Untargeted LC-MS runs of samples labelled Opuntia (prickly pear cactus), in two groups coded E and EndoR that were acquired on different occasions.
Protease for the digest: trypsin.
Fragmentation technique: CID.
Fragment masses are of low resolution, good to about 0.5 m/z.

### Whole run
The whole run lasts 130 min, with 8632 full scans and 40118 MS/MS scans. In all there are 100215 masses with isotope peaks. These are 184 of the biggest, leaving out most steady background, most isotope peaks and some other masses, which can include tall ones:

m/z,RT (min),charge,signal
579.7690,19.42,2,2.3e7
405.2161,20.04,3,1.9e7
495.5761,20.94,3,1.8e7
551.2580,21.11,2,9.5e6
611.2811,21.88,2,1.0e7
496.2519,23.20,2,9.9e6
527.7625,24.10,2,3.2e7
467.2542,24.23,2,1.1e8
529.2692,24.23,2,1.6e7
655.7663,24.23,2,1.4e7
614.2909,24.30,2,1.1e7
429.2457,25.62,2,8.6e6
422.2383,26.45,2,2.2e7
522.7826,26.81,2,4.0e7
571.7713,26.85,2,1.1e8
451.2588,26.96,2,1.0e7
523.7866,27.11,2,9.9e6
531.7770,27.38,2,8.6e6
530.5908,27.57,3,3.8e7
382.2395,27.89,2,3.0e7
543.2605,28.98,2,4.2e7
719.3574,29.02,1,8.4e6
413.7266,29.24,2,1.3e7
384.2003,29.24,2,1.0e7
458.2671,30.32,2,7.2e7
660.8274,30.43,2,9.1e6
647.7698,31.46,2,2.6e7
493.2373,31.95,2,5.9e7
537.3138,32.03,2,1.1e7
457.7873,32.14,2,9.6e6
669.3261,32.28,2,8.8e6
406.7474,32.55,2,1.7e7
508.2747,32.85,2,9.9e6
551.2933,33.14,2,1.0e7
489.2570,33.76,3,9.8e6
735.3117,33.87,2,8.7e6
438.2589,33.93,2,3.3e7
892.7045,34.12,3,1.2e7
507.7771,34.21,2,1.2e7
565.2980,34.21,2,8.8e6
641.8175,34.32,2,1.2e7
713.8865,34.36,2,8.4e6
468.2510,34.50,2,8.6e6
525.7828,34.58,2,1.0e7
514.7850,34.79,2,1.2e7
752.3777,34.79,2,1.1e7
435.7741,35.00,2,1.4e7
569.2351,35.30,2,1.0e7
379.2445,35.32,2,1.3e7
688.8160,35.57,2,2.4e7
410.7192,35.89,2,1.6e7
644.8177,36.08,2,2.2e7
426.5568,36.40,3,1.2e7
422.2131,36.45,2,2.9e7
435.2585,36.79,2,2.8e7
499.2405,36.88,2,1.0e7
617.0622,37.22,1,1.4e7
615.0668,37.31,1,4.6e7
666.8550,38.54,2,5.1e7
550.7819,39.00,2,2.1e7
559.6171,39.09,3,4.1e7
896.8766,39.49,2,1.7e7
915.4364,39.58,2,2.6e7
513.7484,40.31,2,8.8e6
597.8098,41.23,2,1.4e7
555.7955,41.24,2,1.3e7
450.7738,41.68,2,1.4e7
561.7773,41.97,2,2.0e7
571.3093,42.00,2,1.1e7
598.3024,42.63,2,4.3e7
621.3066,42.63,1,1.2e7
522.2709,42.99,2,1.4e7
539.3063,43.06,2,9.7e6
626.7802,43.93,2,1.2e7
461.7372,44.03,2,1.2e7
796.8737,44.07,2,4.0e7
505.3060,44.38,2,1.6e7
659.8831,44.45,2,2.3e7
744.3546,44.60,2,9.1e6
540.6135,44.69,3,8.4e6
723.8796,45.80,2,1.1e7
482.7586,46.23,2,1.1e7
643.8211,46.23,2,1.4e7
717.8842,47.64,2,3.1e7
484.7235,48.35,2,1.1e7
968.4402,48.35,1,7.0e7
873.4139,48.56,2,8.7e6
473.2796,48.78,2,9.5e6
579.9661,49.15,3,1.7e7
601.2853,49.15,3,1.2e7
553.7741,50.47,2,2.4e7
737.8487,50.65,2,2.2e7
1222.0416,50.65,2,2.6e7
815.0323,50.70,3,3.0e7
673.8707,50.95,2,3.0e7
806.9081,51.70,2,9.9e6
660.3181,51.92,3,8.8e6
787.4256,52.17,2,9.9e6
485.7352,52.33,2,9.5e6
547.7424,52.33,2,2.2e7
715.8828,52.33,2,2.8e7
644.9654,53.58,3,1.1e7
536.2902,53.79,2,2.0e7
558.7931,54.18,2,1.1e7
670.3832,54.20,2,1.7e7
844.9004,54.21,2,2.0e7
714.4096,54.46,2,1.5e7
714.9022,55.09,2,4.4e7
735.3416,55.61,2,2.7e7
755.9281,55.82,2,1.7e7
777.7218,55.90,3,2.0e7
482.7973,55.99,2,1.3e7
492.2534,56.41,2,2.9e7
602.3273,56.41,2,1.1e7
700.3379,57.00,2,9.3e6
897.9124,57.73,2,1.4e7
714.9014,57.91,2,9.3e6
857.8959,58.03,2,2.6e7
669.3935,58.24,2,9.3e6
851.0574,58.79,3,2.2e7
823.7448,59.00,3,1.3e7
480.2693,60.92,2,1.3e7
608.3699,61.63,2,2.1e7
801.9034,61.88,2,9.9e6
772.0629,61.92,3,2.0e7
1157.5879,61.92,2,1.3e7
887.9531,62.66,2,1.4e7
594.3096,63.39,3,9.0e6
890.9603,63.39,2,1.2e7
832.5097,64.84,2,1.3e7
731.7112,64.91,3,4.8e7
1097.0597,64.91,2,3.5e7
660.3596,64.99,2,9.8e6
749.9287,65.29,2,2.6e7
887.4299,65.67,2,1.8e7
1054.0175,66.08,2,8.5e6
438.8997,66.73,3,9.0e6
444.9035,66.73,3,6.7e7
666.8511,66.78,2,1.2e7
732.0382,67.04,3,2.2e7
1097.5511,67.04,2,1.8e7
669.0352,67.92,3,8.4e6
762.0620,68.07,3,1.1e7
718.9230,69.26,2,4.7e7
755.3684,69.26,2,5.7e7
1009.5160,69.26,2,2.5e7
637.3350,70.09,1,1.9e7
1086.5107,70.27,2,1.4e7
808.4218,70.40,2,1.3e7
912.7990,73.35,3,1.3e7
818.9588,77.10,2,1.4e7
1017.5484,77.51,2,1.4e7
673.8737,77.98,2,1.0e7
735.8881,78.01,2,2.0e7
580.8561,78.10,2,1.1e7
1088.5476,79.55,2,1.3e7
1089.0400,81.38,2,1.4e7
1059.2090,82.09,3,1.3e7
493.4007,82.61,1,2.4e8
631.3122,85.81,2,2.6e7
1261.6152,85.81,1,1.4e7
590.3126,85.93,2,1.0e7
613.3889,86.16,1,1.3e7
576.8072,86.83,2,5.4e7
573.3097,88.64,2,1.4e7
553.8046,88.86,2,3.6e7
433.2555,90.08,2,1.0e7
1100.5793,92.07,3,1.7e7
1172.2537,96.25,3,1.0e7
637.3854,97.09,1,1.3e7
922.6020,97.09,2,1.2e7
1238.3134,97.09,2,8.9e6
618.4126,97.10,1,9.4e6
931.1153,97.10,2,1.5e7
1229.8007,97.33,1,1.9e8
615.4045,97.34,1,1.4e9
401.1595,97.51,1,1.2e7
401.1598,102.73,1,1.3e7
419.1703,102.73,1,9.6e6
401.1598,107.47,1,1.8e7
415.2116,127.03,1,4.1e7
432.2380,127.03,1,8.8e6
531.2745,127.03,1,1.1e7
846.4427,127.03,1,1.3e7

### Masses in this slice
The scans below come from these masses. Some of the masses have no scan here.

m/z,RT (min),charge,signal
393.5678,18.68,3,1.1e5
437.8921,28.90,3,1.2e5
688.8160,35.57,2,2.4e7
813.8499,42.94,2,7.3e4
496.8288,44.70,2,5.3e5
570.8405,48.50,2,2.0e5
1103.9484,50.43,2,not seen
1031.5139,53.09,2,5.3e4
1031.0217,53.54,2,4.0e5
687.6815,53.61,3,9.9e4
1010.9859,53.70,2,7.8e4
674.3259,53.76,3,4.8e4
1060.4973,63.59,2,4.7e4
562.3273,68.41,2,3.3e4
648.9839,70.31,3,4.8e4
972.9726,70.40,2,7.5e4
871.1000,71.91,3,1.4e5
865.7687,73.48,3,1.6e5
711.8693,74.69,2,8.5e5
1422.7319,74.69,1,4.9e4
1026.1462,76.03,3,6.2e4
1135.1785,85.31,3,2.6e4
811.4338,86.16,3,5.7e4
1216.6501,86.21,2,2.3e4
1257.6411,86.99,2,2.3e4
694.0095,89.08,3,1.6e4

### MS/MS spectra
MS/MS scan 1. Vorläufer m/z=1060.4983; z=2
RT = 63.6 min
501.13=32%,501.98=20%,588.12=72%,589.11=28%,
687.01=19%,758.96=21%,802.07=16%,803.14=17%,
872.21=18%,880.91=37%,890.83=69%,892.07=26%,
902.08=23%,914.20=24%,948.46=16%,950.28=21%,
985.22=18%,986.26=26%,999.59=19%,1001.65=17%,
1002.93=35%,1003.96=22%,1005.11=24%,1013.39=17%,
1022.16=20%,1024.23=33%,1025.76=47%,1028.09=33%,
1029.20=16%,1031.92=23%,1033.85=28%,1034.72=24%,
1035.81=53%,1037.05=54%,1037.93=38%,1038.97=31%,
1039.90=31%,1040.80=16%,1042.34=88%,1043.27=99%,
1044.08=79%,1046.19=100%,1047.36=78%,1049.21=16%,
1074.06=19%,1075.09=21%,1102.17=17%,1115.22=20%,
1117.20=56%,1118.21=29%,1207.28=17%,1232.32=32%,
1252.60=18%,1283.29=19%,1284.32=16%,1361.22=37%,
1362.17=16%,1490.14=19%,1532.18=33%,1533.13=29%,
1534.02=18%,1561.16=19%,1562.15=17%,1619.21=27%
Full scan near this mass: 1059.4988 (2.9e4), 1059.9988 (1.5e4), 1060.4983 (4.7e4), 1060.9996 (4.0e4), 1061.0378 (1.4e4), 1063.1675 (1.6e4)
Call: IQADMAEEDAPFDVSPLSGK, 0.99
Ions assigned: 501.13 = y5; 588.12 = y6; 589.11 = y6 isotope; 687.01 = y7; 758.96 = b7; 802.07 = y8; 985.22 = b9-H2O; 1002.93 = b9; 1003.96 = b9 isotope; 1046.19 = y10; 1047.36 = y10 isotope; 1074.06 = b10; 1117.20 = y11; 1118.21 = y11 isotope; 1232.32 = y12; 1361.22 = y13; 1362.17 = y13 isotope; 1532.18 = b14; 1533.13 = b14 isotope; 1619.21 = b15

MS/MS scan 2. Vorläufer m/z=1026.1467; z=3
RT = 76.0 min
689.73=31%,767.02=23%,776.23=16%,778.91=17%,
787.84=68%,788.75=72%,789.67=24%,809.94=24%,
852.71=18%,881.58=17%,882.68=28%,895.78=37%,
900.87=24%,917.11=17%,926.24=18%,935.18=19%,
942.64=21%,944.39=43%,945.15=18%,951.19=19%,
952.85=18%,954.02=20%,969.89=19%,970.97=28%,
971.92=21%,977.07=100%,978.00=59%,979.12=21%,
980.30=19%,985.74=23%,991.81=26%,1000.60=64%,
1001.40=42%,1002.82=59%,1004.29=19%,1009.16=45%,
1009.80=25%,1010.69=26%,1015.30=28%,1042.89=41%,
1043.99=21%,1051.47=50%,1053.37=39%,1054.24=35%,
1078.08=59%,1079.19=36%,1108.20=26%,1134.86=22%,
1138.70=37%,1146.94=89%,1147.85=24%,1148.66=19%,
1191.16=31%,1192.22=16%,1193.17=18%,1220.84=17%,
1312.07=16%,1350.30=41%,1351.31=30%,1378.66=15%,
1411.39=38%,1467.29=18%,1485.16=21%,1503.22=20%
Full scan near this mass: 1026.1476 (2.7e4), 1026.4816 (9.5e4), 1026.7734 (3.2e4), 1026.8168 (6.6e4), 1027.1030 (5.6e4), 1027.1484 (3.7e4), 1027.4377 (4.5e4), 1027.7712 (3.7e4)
Call: SSFNTTFWTTNSGAPVWNNTSAMTIGQR, 0.90
Ions assigned: 776.23 = y7; 787.84 = y14++; 895.78 = y17++; 952.85 = y18++; 1002.82 = y19++; 1053.37 = y20++; 1146.94 = y21++; 1350.30 = b25-H2O++; 1378.66 = y12

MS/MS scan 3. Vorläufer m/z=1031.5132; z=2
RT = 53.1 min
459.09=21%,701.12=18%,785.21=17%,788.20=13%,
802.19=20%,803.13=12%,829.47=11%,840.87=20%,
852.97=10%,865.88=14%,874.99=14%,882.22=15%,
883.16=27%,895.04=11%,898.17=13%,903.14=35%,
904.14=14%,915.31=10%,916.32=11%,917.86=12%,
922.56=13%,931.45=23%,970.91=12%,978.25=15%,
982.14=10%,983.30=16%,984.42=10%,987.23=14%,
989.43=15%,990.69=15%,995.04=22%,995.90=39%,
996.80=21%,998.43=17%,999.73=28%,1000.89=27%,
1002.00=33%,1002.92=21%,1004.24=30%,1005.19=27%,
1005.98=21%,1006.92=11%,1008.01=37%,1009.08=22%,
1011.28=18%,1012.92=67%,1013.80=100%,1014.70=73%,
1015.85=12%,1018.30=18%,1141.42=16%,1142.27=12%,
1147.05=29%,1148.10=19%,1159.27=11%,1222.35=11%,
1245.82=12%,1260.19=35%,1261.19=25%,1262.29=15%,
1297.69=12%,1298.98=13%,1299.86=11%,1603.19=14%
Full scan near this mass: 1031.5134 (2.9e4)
Call: TVLTSSNVLDEN[Deamidated]SLENPTK, 0.60
Ions assigned: 459.09 = y4; 701.12 = y6; 785.21 = b8-NH3; 788.20 = y7; 802.19 = b8; 803.13 = b8 isotope; 898.17 = b9-NH3; 903.14 = y8; 904.14 = y8 isotope; 915.31 = b9; 931.45 = y17++; 1141.42 = b11-H2O; 1147.05 = y10; 1148.10 = y10 isotope; 1159.27 = b11; 1260.19 = y11; 1261.19 = y11 isotope

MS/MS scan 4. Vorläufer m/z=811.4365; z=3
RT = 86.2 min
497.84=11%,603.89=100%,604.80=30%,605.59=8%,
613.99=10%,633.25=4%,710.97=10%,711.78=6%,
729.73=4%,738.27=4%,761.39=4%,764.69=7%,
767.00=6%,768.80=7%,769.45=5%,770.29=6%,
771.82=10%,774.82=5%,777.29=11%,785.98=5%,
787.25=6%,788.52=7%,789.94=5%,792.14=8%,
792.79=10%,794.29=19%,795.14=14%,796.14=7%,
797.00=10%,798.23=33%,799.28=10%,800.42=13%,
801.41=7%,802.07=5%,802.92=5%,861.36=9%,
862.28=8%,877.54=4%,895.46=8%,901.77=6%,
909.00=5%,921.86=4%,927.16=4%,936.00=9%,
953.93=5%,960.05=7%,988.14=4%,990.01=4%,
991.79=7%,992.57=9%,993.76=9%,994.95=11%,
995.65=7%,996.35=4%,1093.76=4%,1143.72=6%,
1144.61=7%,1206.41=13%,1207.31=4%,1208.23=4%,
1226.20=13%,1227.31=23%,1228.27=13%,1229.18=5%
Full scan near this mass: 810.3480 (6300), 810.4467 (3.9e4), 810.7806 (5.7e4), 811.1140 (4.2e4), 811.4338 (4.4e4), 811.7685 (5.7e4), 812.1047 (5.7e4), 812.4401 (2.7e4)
Call: GYMVLFGQSSGVPDPVPLSALAVK, 0.85
Ions assigned: 497.84 = y10++; 603.89 = y12++; 613.99 = b12++; 710.97 = b6; 798.23 = y8; 799.28 = y8 isotope; 861.36 = y18++; 1206.41 = y12; 1207.31 = y12 isotope; 1226.20 = b12

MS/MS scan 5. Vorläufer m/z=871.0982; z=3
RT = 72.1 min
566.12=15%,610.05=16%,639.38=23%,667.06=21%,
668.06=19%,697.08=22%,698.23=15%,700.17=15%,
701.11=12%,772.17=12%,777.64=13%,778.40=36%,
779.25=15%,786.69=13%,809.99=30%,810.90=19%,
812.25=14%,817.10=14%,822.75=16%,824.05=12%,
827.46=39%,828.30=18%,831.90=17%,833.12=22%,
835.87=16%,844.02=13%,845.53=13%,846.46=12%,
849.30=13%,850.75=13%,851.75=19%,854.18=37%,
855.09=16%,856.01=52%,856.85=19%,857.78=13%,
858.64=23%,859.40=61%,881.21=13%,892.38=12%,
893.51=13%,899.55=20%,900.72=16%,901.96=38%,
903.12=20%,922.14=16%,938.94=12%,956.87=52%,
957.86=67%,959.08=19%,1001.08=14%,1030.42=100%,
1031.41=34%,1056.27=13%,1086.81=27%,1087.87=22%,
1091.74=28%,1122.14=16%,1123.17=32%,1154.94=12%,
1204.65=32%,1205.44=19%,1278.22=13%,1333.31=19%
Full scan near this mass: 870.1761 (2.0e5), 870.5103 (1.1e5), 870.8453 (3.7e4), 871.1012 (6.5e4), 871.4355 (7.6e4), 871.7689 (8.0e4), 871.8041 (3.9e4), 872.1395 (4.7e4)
Call: M[Oxidation]TGADGGLAVNQFPLNQAISSYGVGK, 0.60
Ions assigned: 610.05 = y6; 667.06 = y13++; 697.08 = y7; 809.99 = y8; 810.90 = y8 isotope; 881.21 = y9; 957.86 = b19++; 1123.17 = y11; 1154.94 = b23++; 1204.65 = b24++; 1278.22 = b13; 1333.31 = y13

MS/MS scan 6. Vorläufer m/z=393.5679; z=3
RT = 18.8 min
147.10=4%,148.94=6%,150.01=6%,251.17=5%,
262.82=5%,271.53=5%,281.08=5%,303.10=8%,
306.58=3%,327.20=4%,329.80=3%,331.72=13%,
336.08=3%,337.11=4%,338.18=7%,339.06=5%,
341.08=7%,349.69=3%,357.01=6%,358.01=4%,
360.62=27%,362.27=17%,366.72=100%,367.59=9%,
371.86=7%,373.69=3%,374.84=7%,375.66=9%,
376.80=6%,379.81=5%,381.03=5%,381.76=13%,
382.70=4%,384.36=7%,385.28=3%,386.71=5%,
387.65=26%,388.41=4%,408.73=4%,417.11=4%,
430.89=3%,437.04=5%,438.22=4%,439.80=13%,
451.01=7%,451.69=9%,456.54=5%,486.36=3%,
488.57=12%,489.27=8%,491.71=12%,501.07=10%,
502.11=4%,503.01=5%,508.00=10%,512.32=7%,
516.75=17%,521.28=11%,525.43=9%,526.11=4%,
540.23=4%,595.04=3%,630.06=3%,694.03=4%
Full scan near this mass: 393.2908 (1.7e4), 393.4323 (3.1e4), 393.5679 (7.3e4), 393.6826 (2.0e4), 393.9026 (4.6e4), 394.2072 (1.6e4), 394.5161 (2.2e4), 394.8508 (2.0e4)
Call: HEVAASVKPLK, 0.30 or HEVAASVKPIK, 0.10
I/L variants: identical fragment masses.
Ions assigned, taking the likeliest candidate: 147.10 = y1; 387.65 = prec-H2O+++; 508.00 = b10-H2O++ or b5; 516.75 = b10++; 521.28 = y10++

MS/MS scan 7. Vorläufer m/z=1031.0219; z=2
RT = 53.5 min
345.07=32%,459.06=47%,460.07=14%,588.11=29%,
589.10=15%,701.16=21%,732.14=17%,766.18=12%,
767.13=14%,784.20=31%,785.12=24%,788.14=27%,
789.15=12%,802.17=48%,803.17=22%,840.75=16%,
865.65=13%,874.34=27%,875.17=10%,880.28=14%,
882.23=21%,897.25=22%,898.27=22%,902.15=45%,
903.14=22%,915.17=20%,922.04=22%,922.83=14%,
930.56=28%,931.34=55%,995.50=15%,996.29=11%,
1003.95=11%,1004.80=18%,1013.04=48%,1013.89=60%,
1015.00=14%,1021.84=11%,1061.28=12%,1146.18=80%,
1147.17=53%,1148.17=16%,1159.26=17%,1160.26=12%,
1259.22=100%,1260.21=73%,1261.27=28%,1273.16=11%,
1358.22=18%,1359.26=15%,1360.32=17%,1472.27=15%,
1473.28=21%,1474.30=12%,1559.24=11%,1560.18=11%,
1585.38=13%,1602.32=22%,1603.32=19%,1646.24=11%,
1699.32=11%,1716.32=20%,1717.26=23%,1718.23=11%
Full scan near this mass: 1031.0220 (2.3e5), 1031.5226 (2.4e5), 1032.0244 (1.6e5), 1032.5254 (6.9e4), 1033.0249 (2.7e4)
Call: TVLTSSNVLDENSLENPTK, 0.99
Ions assigned: 345.07 = y3; 459.06 = y4; 460.07 = y4 isotope; 588.11 = y5; 701.16 = y6; 784.20 = b8-H2O; 788.14 = y7; 789.15 = y7 isotope; 802.17 = b8; 803.17 = b8 isotope; 874.34 = y16++; 897.25 = b9-H2O; 898.27 = b9-NH3; 902.15 = y8; 903.14 = y8 isotope; 915.17 = b9; 931.34 = y17++; 1021.84 = prec-H2O++; 1146.18 = y10; 1147.17 = y10 isotope; 1159.26 = b11; 1160.26 = b11 isotope; 1259.22 = y11; 1260.21 = y11 isotope; 1358.22 = y12; 1359.26 = y12 isotope; 1360.32 = b13; 1472.27 = y13; 1585.38 = b15-NH3

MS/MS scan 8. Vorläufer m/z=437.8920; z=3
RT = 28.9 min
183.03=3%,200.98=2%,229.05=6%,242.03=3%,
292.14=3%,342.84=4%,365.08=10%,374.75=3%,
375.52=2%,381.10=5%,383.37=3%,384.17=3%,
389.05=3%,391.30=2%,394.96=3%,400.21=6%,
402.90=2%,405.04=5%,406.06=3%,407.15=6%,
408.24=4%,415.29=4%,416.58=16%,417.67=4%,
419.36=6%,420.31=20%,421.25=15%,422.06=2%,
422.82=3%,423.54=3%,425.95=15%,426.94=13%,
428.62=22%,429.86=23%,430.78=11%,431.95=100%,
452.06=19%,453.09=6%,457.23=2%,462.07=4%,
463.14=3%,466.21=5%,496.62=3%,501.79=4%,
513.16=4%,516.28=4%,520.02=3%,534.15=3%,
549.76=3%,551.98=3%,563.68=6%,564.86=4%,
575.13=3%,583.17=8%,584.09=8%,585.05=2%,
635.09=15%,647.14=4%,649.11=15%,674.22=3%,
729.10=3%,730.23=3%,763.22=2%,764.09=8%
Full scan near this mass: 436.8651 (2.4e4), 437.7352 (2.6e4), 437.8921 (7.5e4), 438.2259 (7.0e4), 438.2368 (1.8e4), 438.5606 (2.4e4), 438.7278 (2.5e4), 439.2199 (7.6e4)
Call: KIAAEDTMAAYK, 0.99
Ions assigned: 242.03 = b2; 365.08 = b7++; 381.10 = y3; 384.17 = b4; 431.95 = prec-H2O+++; 452.06 = y4; 453.09 = y4 isotope; 513.16 = b5; 583.17 = y5 or b11++

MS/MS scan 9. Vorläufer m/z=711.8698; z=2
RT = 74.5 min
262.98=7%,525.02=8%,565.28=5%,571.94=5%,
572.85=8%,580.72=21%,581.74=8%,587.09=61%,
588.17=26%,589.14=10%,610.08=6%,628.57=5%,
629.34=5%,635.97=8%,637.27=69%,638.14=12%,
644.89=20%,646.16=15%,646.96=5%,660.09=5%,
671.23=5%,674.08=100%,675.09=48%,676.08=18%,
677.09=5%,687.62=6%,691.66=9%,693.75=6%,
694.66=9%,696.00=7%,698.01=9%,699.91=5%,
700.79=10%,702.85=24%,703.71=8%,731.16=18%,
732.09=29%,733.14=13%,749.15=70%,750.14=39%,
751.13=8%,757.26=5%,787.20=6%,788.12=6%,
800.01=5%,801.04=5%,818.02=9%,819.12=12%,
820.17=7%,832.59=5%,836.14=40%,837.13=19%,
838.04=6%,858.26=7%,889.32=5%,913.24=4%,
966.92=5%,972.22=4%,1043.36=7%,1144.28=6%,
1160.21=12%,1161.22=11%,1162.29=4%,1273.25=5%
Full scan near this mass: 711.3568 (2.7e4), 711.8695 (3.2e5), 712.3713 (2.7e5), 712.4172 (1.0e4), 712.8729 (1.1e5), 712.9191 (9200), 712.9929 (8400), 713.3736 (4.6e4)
Call: TSVYNALSPQVLM, 0.99
Ions assigned: 262.98 = y2; 587.09 = y5; 588.17 = y5 isotope; 635.97 = b6; 674.08 = y6; 675.09 = y6 isotope; 702.85 = prec-H2O++; 731.16 = b7-H2O; 732.09 = b7-NH3; 733.14 = b7-NH3 isotope; 749.15 = b7; 750.14 = b7 isotope; 787.20 = y7; 819.12 = b8-NH3; 820.17 = b8-NH3 isotope; 836.14 = b8; 837.13 = b8 isotope; 858.26 = y8; 972.22 = y9; 1043.36 = b10-H2O

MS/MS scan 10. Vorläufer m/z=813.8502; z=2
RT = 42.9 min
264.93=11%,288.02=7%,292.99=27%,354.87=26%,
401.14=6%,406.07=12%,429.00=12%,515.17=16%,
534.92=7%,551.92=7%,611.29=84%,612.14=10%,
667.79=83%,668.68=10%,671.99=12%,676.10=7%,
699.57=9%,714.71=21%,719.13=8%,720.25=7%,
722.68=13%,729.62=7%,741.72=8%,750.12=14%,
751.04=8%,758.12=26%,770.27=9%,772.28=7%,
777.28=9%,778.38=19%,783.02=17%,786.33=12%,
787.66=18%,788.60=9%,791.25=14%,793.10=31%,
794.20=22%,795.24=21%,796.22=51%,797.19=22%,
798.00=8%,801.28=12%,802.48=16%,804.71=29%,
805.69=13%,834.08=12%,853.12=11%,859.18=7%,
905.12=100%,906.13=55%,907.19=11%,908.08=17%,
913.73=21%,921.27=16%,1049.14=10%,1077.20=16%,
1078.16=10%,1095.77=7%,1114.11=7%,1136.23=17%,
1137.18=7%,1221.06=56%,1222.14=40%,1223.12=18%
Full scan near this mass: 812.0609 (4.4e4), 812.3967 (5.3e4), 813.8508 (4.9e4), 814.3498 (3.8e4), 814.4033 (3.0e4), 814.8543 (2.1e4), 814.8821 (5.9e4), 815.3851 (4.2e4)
Call: YELPTDDPDYENR, 0.90
Ions assigned: 264.93 = a2; 292.99 = b2; 401.14 = y3-NH3; 406.07 = b3; 611.29 = y10++; 667.79 = y11++; 719.13 = b6; 793.10 = y6; 804.71 = prec-H2O++; 834.08 = b7; 908.08 = y7; 1221.06 = y10; 1222.14 = y10 isotope

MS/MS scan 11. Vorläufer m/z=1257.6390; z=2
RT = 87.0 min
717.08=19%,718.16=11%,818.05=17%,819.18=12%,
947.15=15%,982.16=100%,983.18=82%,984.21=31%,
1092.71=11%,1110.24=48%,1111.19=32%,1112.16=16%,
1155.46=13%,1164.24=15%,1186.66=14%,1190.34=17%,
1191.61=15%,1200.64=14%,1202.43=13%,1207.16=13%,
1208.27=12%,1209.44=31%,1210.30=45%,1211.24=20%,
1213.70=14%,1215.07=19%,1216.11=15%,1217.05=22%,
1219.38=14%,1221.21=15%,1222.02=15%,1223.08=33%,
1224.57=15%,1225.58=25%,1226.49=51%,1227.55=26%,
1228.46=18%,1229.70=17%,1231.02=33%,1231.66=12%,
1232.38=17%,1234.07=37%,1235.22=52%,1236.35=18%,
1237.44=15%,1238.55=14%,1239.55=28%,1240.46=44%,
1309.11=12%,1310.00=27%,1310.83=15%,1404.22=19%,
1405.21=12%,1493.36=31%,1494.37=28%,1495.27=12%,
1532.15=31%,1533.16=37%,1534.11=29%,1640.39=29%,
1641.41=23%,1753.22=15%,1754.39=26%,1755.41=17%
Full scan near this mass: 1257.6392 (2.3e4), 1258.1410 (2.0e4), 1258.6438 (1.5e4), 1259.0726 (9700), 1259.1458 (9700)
Call: VSSTETGVIFGNIVYETSNVLER, 0.90
Ions assigned: 717.08 = y6; 718.16 = y6 isotope; 818.05 = y7; 947.15 = y8; 1110.24 = y9; 1111.19 = y9 isotope; 1164.24 = y21++ or a12; 1209.44 = y10; 1493.36 = y13; 1494.37 = y13 isotope; 1640.39 = y14; 1641.41 = y14 isotope

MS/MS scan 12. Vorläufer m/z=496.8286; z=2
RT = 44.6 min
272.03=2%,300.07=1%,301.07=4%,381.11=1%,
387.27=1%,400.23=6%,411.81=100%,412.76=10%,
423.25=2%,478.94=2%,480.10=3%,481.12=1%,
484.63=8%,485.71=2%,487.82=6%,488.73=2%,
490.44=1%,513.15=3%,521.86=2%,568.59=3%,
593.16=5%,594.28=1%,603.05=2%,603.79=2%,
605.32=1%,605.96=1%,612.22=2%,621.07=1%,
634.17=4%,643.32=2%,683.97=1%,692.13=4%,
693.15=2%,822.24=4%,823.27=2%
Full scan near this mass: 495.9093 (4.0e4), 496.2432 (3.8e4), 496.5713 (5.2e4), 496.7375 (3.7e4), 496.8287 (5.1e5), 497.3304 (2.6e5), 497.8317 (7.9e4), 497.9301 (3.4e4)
Call: VAPIVIVPGK, 0.99
Ions assigned: 301.07 = y3; 400.23 = y4; 411.81 = y8++; 480.10 = b5; 481.12 = b5 isotope; 487.82 = prec-H2O++; 513.15 = y5; 593.16 = b6; 612.22 = y6; 692.13 = b7; 822.24 = y8; 823.27 = y8 isotope

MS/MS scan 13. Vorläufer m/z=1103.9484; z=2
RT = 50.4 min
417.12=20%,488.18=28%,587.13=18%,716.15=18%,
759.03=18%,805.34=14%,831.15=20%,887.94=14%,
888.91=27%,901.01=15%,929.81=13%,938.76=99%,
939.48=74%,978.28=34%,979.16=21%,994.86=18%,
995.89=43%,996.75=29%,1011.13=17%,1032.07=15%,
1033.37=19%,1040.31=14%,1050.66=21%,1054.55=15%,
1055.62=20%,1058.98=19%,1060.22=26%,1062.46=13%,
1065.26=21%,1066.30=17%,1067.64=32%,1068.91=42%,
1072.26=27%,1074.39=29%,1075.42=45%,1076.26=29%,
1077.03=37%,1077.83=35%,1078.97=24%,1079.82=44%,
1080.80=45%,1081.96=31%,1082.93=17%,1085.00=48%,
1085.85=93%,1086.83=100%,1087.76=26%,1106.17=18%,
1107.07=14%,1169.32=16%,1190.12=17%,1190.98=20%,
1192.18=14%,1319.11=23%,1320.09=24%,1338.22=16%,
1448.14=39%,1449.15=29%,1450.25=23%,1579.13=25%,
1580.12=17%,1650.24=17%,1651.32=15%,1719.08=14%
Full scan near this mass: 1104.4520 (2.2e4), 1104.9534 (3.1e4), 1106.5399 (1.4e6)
Call: SENPEAMEEDDEDEVAEIR, 0.99
Ions assigned: 417.12 = y3; 488.18 = y4; 587.13 = y5; 716.15 = y6; 759.03 = b7; 831.15 = y7; 938.76 = y16++; 995.89 = y17++; 1075.42 = y9; 1076.26 = y9 isotope

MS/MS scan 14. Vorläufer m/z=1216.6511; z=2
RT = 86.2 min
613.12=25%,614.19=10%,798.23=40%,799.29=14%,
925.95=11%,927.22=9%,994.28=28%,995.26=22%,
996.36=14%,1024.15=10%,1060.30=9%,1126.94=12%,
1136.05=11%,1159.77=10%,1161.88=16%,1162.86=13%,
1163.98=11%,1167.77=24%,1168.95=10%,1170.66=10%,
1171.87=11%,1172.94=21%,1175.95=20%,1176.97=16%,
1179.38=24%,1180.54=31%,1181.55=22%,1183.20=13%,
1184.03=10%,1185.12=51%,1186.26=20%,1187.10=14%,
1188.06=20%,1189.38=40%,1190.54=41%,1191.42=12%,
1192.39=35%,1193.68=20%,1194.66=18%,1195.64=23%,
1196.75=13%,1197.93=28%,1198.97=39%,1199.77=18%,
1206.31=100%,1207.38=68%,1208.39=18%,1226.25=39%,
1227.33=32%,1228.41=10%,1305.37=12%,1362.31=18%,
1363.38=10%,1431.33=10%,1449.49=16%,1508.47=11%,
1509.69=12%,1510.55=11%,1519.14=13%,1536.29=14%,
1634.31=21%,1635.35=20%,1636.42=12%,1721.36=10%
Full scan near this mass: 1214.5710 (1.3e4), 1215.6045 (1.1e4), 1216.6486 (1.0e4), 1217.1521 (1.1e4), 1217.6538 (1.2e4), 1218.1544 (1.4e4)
The same neutral mass as scan 4, in a different charge state and at about the same time. The peaks in common include scan 4's b12, y8 and y12.
Call: GYMVLFGQSSGVPDPVPLSALAVK, 0.90
Ions assigned: 798.23 = y8; 799.29 = y8 isotope; 994.28 = y10; 995.26 = y10 isotope; 1188.06 = y23++; 1206.31 = y12; 1226.25 = b12; 1227.33 = b12 isotope; 1305.37 = y13 or b13-H2O; 1362.31 = y14; 1363.38 = y14 isotope; 1449.49 = y15; 1634.31 = b16; 1635.35 = b16 isotope

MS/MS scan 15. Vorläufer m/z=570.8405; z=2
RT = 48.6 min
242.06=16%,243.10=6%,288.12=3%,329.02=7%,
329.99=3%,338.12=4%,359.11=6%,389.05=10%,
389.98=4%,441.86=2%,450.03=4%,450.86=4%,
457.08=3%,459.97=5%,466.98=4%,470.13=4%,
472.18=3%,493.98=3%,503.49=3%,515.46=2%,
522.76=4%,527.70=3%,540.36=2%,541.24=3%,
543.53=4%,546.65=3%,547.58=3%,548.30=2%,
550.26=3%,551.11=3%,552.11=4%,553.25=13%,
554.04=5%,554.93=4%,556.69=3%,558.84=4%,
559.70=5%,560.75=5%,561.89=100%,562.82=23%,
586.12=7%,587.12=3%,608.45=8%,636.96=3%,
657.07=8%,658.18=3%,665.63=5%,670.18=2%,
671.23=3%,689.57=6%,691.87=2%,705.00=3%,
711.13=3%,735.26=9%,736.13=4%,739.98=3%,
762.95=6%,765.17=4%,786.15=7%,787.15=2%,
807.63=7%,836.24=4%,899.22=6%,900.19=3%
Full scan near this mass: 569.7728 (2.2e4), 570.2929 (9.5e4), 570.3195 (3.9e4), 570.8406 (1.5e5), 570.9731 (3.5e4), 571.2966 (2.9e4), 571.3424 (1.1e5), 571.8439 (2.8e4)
Call: QIIEANLALR, 0.98
Ions assigned: 242.06 = b2; 338.12 = b3-NH3; 359.11 = y3; 466.98 = b4-NH3; 472.18 = y4; 561.89 = prec-H2O++; 586.12 = y5; 587.12 = y5 isotope; 657.07 = y6; 658.18 = y6 isotope; 765.17 = b7-NH3; 786.15 = y7; 787.15 = y7 isotope; 836.24 = b8-NH3; 899.22 = y8; 900.19 = y8 isotope

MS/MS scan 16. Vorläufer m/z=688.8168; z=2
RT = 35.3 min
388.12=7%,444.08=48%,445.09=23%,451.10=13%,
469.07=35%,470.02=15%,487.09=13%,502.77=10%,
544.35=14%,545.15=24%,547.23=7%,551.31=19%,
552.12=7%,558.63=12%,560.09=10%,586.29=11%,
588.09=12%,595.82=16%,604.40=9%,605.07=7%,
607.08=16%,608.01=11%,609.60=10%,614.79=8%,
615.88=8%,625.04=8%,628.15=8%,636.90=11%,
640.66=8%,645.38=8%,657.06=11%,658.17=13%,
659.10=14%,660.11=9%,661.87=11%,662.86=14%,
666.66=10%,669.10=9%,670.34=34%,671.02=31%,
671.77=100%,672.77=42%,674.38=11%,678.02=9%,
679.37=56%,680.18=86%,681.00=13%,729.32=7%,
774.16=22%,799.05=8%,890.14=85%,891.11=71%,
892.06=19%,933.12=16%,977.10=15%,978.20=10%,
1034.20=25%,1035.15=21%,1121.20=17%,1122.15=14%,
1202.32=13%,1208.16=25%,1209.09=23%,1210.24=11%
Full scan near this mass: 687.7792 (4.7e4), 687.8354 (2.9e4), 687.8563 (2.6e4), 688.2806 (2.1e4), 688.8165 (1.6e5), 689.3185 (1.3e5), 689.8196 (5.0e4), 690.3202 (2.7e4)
Call: unidentified

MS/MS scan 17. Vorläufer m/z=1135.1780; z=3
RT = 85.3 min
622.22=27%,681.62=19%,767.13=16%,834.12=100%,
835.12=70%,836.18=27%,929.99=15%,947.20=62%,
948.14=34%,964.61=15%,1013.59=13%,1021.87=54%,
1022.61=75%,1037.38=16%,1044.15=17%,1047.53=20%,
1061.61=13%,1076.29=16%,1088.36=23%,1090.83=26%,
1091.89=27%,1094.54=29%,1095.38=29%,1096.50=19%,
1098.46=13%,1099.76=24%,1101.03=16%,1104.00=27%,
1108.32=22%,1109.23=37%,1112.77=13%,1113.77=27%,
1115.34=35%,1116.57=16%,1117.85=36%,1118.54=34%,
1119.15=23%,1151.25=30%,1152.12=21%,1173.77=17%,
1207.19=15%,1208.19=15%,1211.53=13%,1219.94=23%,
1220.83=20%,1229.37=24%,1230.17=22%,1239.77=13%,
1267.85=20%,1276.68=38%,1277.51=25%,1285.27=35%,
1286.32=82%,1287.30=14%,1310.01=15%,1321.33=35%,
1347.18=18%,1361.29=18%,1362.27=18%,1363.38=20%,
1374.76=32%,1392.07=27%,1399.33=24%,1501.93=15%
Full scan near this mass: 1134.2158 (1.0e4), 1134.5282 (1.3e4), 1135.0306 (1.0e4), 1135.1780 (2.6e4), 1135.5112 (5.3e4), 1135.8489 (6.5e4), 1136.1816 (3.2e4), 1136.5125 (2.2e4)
Call: SPNDHSSFGSFFSAQSEDDPLGFLPDGYLNR, 0.90
Ions assigned: 622.22 = y5; 834.12 = y7; 947.20 = y8; 948.14 = y8 isotope; 964.61 = b18++; 1021.87 = b19++; 1047.53 = y19++; 1076.29 = y9-H2O; 1117.85 = b21-H2O++; 1151.25 = y10; 1152.12 = y10 isotope; 1219.94 = b23-H2O++; 1285.27 = b24++; 1361.29 = y12; 1362.27 = y12 isotope; 1501.93 = b28++

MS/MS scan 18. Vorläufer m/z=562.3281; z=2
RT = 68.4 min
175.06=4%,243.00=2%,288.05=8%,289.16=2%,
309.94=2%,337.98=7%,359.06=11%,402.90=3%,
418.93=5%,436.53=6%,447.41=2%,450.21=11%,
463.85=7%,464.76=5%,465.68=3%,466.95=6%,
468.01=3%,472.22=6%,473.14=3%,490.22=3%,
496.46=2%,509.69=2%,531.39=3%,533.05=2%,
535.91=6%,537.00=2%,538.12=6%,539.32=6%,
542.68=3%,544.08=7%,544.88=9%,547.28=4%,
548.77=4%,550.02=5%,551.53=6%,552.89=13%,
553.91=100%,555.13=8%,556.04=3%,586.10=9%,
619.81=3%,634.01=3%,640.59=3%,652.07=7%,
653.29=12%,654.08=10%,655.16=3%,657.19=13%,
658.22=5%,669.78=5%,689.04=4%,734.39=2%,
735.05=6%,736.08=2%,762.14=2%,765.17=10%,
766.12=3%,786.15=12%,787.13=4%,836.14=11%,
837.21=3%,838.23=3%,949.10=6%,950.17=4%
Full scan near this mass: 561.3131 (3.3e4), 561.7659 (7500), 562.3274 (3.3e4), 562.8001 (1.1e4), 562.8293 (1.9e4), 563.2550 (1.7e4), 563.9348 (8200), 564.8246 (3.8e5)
Compared with scan 15, the neutral mass is about 17.02 Da lighter. Recurring here: scan 15's y3, y4, y5, y6 and y7.
Call: [Gln->pyro-Glu]-QIIEANLALR, 0.99
Ions assigned: 175.06 = y1; 288.05 = y2; 309.94 = a3; 337.98 = b3; 359.06 = y3; 450.21 = y8++ or b4-NH3; 466.95 = b4; 472.22 = y4; 473.14 = y4 isotope; 538.12 = b5; 552.89 = prec-H2O++; 553.91 = prec-NH3++; 586.10 = y5; 634.01 = b6-H2O; 652.07 = b6; 657.19 = y6; 658.22 = y6 isotope; 765.17 = b7; 766.12 = b7 isotope; 786.15 = y7; 787.13 = y7 isotope; 836.14 = b8; 837.21 = b8 isotope

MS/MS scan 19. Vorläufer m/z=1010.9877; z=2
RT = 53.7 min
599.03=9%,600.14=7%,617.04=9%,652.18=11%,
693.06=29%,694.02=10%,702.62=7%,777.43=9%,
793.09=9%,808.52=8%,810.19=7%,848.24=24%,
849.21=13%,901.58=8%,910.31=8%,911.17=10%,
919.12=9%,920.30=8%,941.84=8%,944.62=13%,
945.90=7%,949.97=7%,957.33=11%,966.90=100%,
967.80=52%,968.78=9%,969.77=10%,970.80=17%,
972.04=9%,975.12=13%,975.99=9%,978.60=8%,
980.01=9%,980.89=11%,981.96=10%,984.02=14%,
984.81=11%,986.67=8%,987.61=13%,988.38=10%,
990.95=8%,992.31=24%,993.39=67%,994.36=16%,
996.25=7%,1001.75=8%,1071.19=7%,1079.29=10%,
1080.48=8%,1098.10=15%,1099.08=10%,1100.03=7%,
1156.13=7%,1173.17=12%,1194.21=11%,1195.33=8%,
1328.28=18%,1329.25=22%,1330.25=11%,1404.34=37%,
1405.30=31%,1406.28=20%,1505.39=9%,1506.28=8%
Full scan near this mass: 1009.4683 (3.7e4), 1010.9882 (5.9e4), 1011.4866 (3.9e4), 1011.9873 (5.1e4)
Call: NSQGETPLDC[Carbamidomethyl]APVTLQYK, 0.90
Ions assigned: 599.03 = b6-H2O; 617.04 = b6; 652.18 = y5; 702.62 = y12++; 810.19 = b8-NH3; 848.24 = y7; 849.21 = y7 isotope; 910.31 = y16++; 919.12 = y8; 1001.75 = prec-H2O++; 1079.29 = y9; 1080.48 = y9 isotope; 1156.13 = b11-NH3; 1173.17 = b11; 1194.21 = y10; 1195.33 = y10 isotope; 1404.34 = y12; 1405.30 = y12 isotope; 1505.39 = y13; 1506.28 = y13 isotope

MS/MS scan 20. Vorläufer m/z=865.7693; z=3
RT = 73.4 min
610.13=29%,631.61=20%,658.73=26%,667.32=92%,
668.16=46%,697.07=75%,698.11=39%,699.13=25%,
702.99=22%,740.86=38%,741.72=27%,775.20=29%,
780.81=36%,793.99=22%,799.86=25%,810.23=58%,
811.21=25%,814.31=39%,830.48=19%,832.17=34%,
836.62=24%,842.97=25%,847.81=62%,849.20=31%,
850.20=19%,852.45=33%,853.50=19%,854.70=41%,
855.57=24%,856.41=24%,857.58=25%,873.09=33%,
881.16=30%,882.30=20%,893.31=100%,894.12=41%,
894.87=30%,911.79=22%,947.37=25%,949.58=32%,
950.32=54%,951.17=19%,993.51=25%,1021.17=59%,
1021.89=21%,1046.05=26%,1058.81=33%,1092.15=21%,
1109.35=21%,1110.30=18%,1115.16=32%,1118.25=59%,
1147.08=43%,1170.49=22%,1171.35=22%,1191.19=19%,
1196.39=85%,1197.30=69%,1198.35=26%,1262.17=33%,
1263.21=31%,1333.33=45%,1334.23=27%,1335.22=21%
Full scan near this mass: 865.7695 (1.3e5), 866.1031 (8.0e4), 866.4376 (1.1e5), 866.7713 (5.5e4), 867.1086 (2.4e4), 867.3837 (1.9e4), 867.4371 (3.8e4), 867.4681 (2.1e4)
Call: MTGADGGLAVNQFPLNQAISSYGVGK, 0.90
Ions assigned: 610.13 = y6; 631.61 = b13++; 667.32 = y13++; 697.07 = y7; 698.11 = y7 isotope; 702.99 = b8; 740.86 = y14++; 793.99 = b16++; 810.23 = y8; 811.21 = y8 isotope; 857.58 = b17++; 873.09 = b10; 881.16 = y9; 882.30 = y9 isotope; 893.31 = b18++; 950.32 = b19++; 993.51 = b20++; 1115.16 = b12; 1118.25 = b22++ or y22++; 1147.08 = b23++; 1196.39 = b24++; 1262.17 = b13; 1263.21 = b13 isotope; 1333.33 = y13; 1334.23 = y13 isotope

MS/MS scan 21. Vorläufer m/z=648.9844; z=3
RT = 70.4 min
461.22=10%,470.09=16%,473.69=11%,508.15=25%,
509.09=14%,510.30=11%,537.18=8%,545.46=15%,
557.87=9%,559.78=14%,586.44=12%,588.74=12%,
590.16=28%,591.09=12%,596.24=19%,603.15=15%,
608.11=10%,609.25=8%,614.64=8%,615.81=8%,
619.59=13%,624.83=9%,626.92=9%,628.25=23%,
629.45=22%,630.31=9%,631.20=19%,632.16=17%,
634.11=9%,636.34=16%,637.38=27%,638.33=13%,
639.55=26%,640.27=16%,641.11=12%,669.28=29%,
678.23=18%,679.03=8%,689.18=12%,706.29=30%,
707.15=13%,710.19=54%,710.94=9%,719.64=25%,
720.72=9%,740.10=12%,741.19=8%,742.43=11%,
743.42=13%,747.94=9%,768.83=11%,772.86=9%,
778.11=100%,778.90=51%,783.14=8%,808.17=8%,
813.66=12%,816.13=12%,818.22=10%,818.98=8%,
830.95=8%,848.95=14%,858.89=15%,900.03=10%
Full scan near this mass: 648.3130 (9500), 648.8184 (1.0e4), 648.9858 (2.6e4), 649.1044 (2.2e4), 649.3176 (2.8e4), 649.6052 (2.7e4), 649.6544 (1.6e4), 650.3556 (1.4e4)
Call: GFGFVTMSTAQEVEAAATK, 0.99
Ions assigned: 461.22 = y5; 508.15 = b5; 559.78 = y11++; 719.64 = y14++; 778.11 = b15++; 900.03 = b18++

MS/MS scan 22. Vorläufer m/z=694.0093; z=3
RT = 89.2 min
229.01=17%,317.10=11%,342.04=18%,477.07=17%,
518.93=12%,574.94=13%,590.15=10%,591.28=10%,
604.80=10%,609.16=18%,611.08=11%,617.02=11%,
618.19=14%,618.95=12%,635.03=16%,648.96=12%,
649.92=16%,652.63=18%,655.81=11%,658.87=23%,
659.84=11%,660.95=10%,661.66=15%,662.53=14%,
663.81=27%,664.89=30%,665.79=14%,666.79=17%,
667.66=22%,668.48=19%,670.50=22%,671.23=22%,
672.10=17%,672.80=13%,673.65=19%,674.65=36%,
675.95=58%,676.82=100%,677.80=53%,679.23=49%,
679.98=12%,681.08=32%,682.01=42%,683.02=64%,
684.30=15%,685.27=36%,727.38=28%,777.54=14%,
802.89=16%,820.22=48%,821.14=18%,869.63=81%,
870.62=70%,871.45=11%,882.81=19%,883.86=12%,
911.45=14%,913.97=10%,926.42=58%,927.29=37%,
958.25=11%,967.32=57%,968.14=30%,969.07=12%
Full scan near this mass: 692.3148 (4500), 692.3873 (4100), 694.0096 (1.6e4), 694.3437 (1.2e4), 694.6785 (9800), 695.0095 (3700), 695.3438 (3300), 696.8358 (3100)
Call: DLIVSVMSAMGEEQIC[Carbamidomethyl]GLK, 0.80
Ions assigned: 229.01 = b2; 317.10 = y3; 342.04 = b3; 477.07 = y4; 590.15 = y5; 618.19 = y11++; 682.01 = b13++; 727.38 = y13++; 820.22 = y15++; 926.42 = y17++; 967.32 = b18++

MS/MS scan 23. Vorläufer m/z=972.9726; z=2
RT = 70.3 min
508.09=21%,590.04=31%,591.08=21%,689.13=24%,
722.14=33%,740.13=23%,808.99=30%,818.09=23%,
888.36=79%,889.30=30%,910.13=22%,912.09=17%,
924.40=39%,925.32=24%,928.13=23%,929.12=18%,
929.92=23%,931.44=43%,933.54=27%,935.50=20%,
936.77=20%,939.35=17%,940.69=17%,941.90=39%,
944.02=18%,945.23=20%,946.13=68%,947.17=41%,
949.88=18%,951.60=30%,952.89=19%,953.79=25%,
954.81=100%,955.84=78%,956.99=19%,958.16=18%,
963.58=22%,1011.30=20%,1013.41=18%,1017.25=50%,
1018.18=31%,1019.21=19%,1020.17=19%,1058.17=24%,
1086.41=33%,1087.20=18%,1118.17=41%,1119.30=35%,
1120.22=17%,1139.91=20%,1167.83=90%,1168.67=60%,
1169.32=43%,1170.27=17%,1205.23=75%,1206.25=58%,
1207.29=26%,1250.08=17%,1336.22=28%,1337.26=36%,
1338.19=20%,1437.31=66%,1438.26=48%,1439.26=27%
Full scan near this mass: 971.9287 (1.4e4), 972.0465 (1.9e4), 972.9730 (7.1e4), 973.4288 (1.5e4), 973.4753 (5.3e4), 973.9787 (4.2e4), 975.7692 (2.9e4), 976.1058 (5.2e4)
Call: GFGFVTMSTAQEVEAAATK, 0.99
Ions assigned: 508.09 = b5; 590.04 = y6; 689.13 = y7; 722.14 = b7-H2O; 740.13 = b7; 808.99 = b8-H2O; 818.09 = y8; 910.13 = b9-H2O; 928.13 = b9; 946.13 = y9; 947.17 = y9 isotope; 963.58 = prec-H2O++; 1017.25 = y10; 1018.18 = y10 isotope; 1118.17 = y11; 1119.30 = y11 isotope; 1205.23 = y12; 1206.25 = y12 isotope; 1336.22 = y13; 1337.26 = b13-H2O; 1338.19 = b13-H2O isotope; 1437.31 = y14; 1438.26 = y14 isotope

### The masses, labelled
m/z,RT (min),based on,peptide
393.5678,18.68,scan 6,HEVAASVKPLK (only a guess)
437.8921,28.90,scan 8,KIAAEDTMAAYK
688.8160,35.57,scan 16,no label
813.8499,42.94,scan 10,YELPTDDPDYENR
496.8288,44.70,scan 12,VAPIVIVPGK
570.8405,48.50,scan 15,QIIEANLALR
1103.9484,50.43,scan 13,SENPEAMEEDDEDEVAEIR
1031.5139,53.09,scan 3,TVLTSSNVLDEN[Deamidated]SLENPTK (uncertain)
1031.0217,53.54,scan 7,TVLTSSNVLDENSLENPTK
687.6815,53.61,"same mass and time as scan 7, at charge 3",TVLTSSNVLDENSLENPTK
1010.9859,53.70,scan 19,NSQGETPLDC[Carbamidomethyl]APVTLQYK
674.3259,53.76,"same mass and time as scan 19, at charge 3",NSQGETPLDC[Carbamidomethyl]APVTLQYK
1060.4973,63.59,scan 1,IQADMAEEDAPFDVSPLSGK
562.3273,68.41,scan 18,[Gln->pyro-Glu]-QIIEANLALR
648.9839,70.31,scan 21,GFGFVTMSTAQEVEAAATK
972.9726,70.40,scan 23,GFGFVTMSTAQEVEAAATK
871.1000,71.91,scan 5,M[Oxidation]TGADGGLAVNQFPLNQAISSYGVGK (uncertain)
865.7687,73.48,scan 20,MTGADGGLAVNQFPLNQAISSYGVGK
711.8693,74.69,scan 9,TSVYNALSPQVLM
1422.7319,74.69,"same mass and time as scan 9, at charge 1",TSVYNALSPQVLM
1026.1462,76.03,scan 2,SSFNTTFWTTNSGAPVWNNTSAMTIGQR
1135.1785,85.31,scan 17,SPNDHSSFGSFFSAQSEDDPLGFLPDGYLNR
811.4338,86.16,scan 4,GYMVLFGQSSGVPDPVPLSALAVK
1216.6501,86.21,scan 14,GYMVLFGQSSGVPDPVPLSALAVK
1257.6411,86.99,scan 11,VSSTETGVIFGNIVYETSNVLER
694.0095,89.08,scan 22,DLIVSVMSAMGEEQIC[Carbamidomethyl]GLK (uncertain)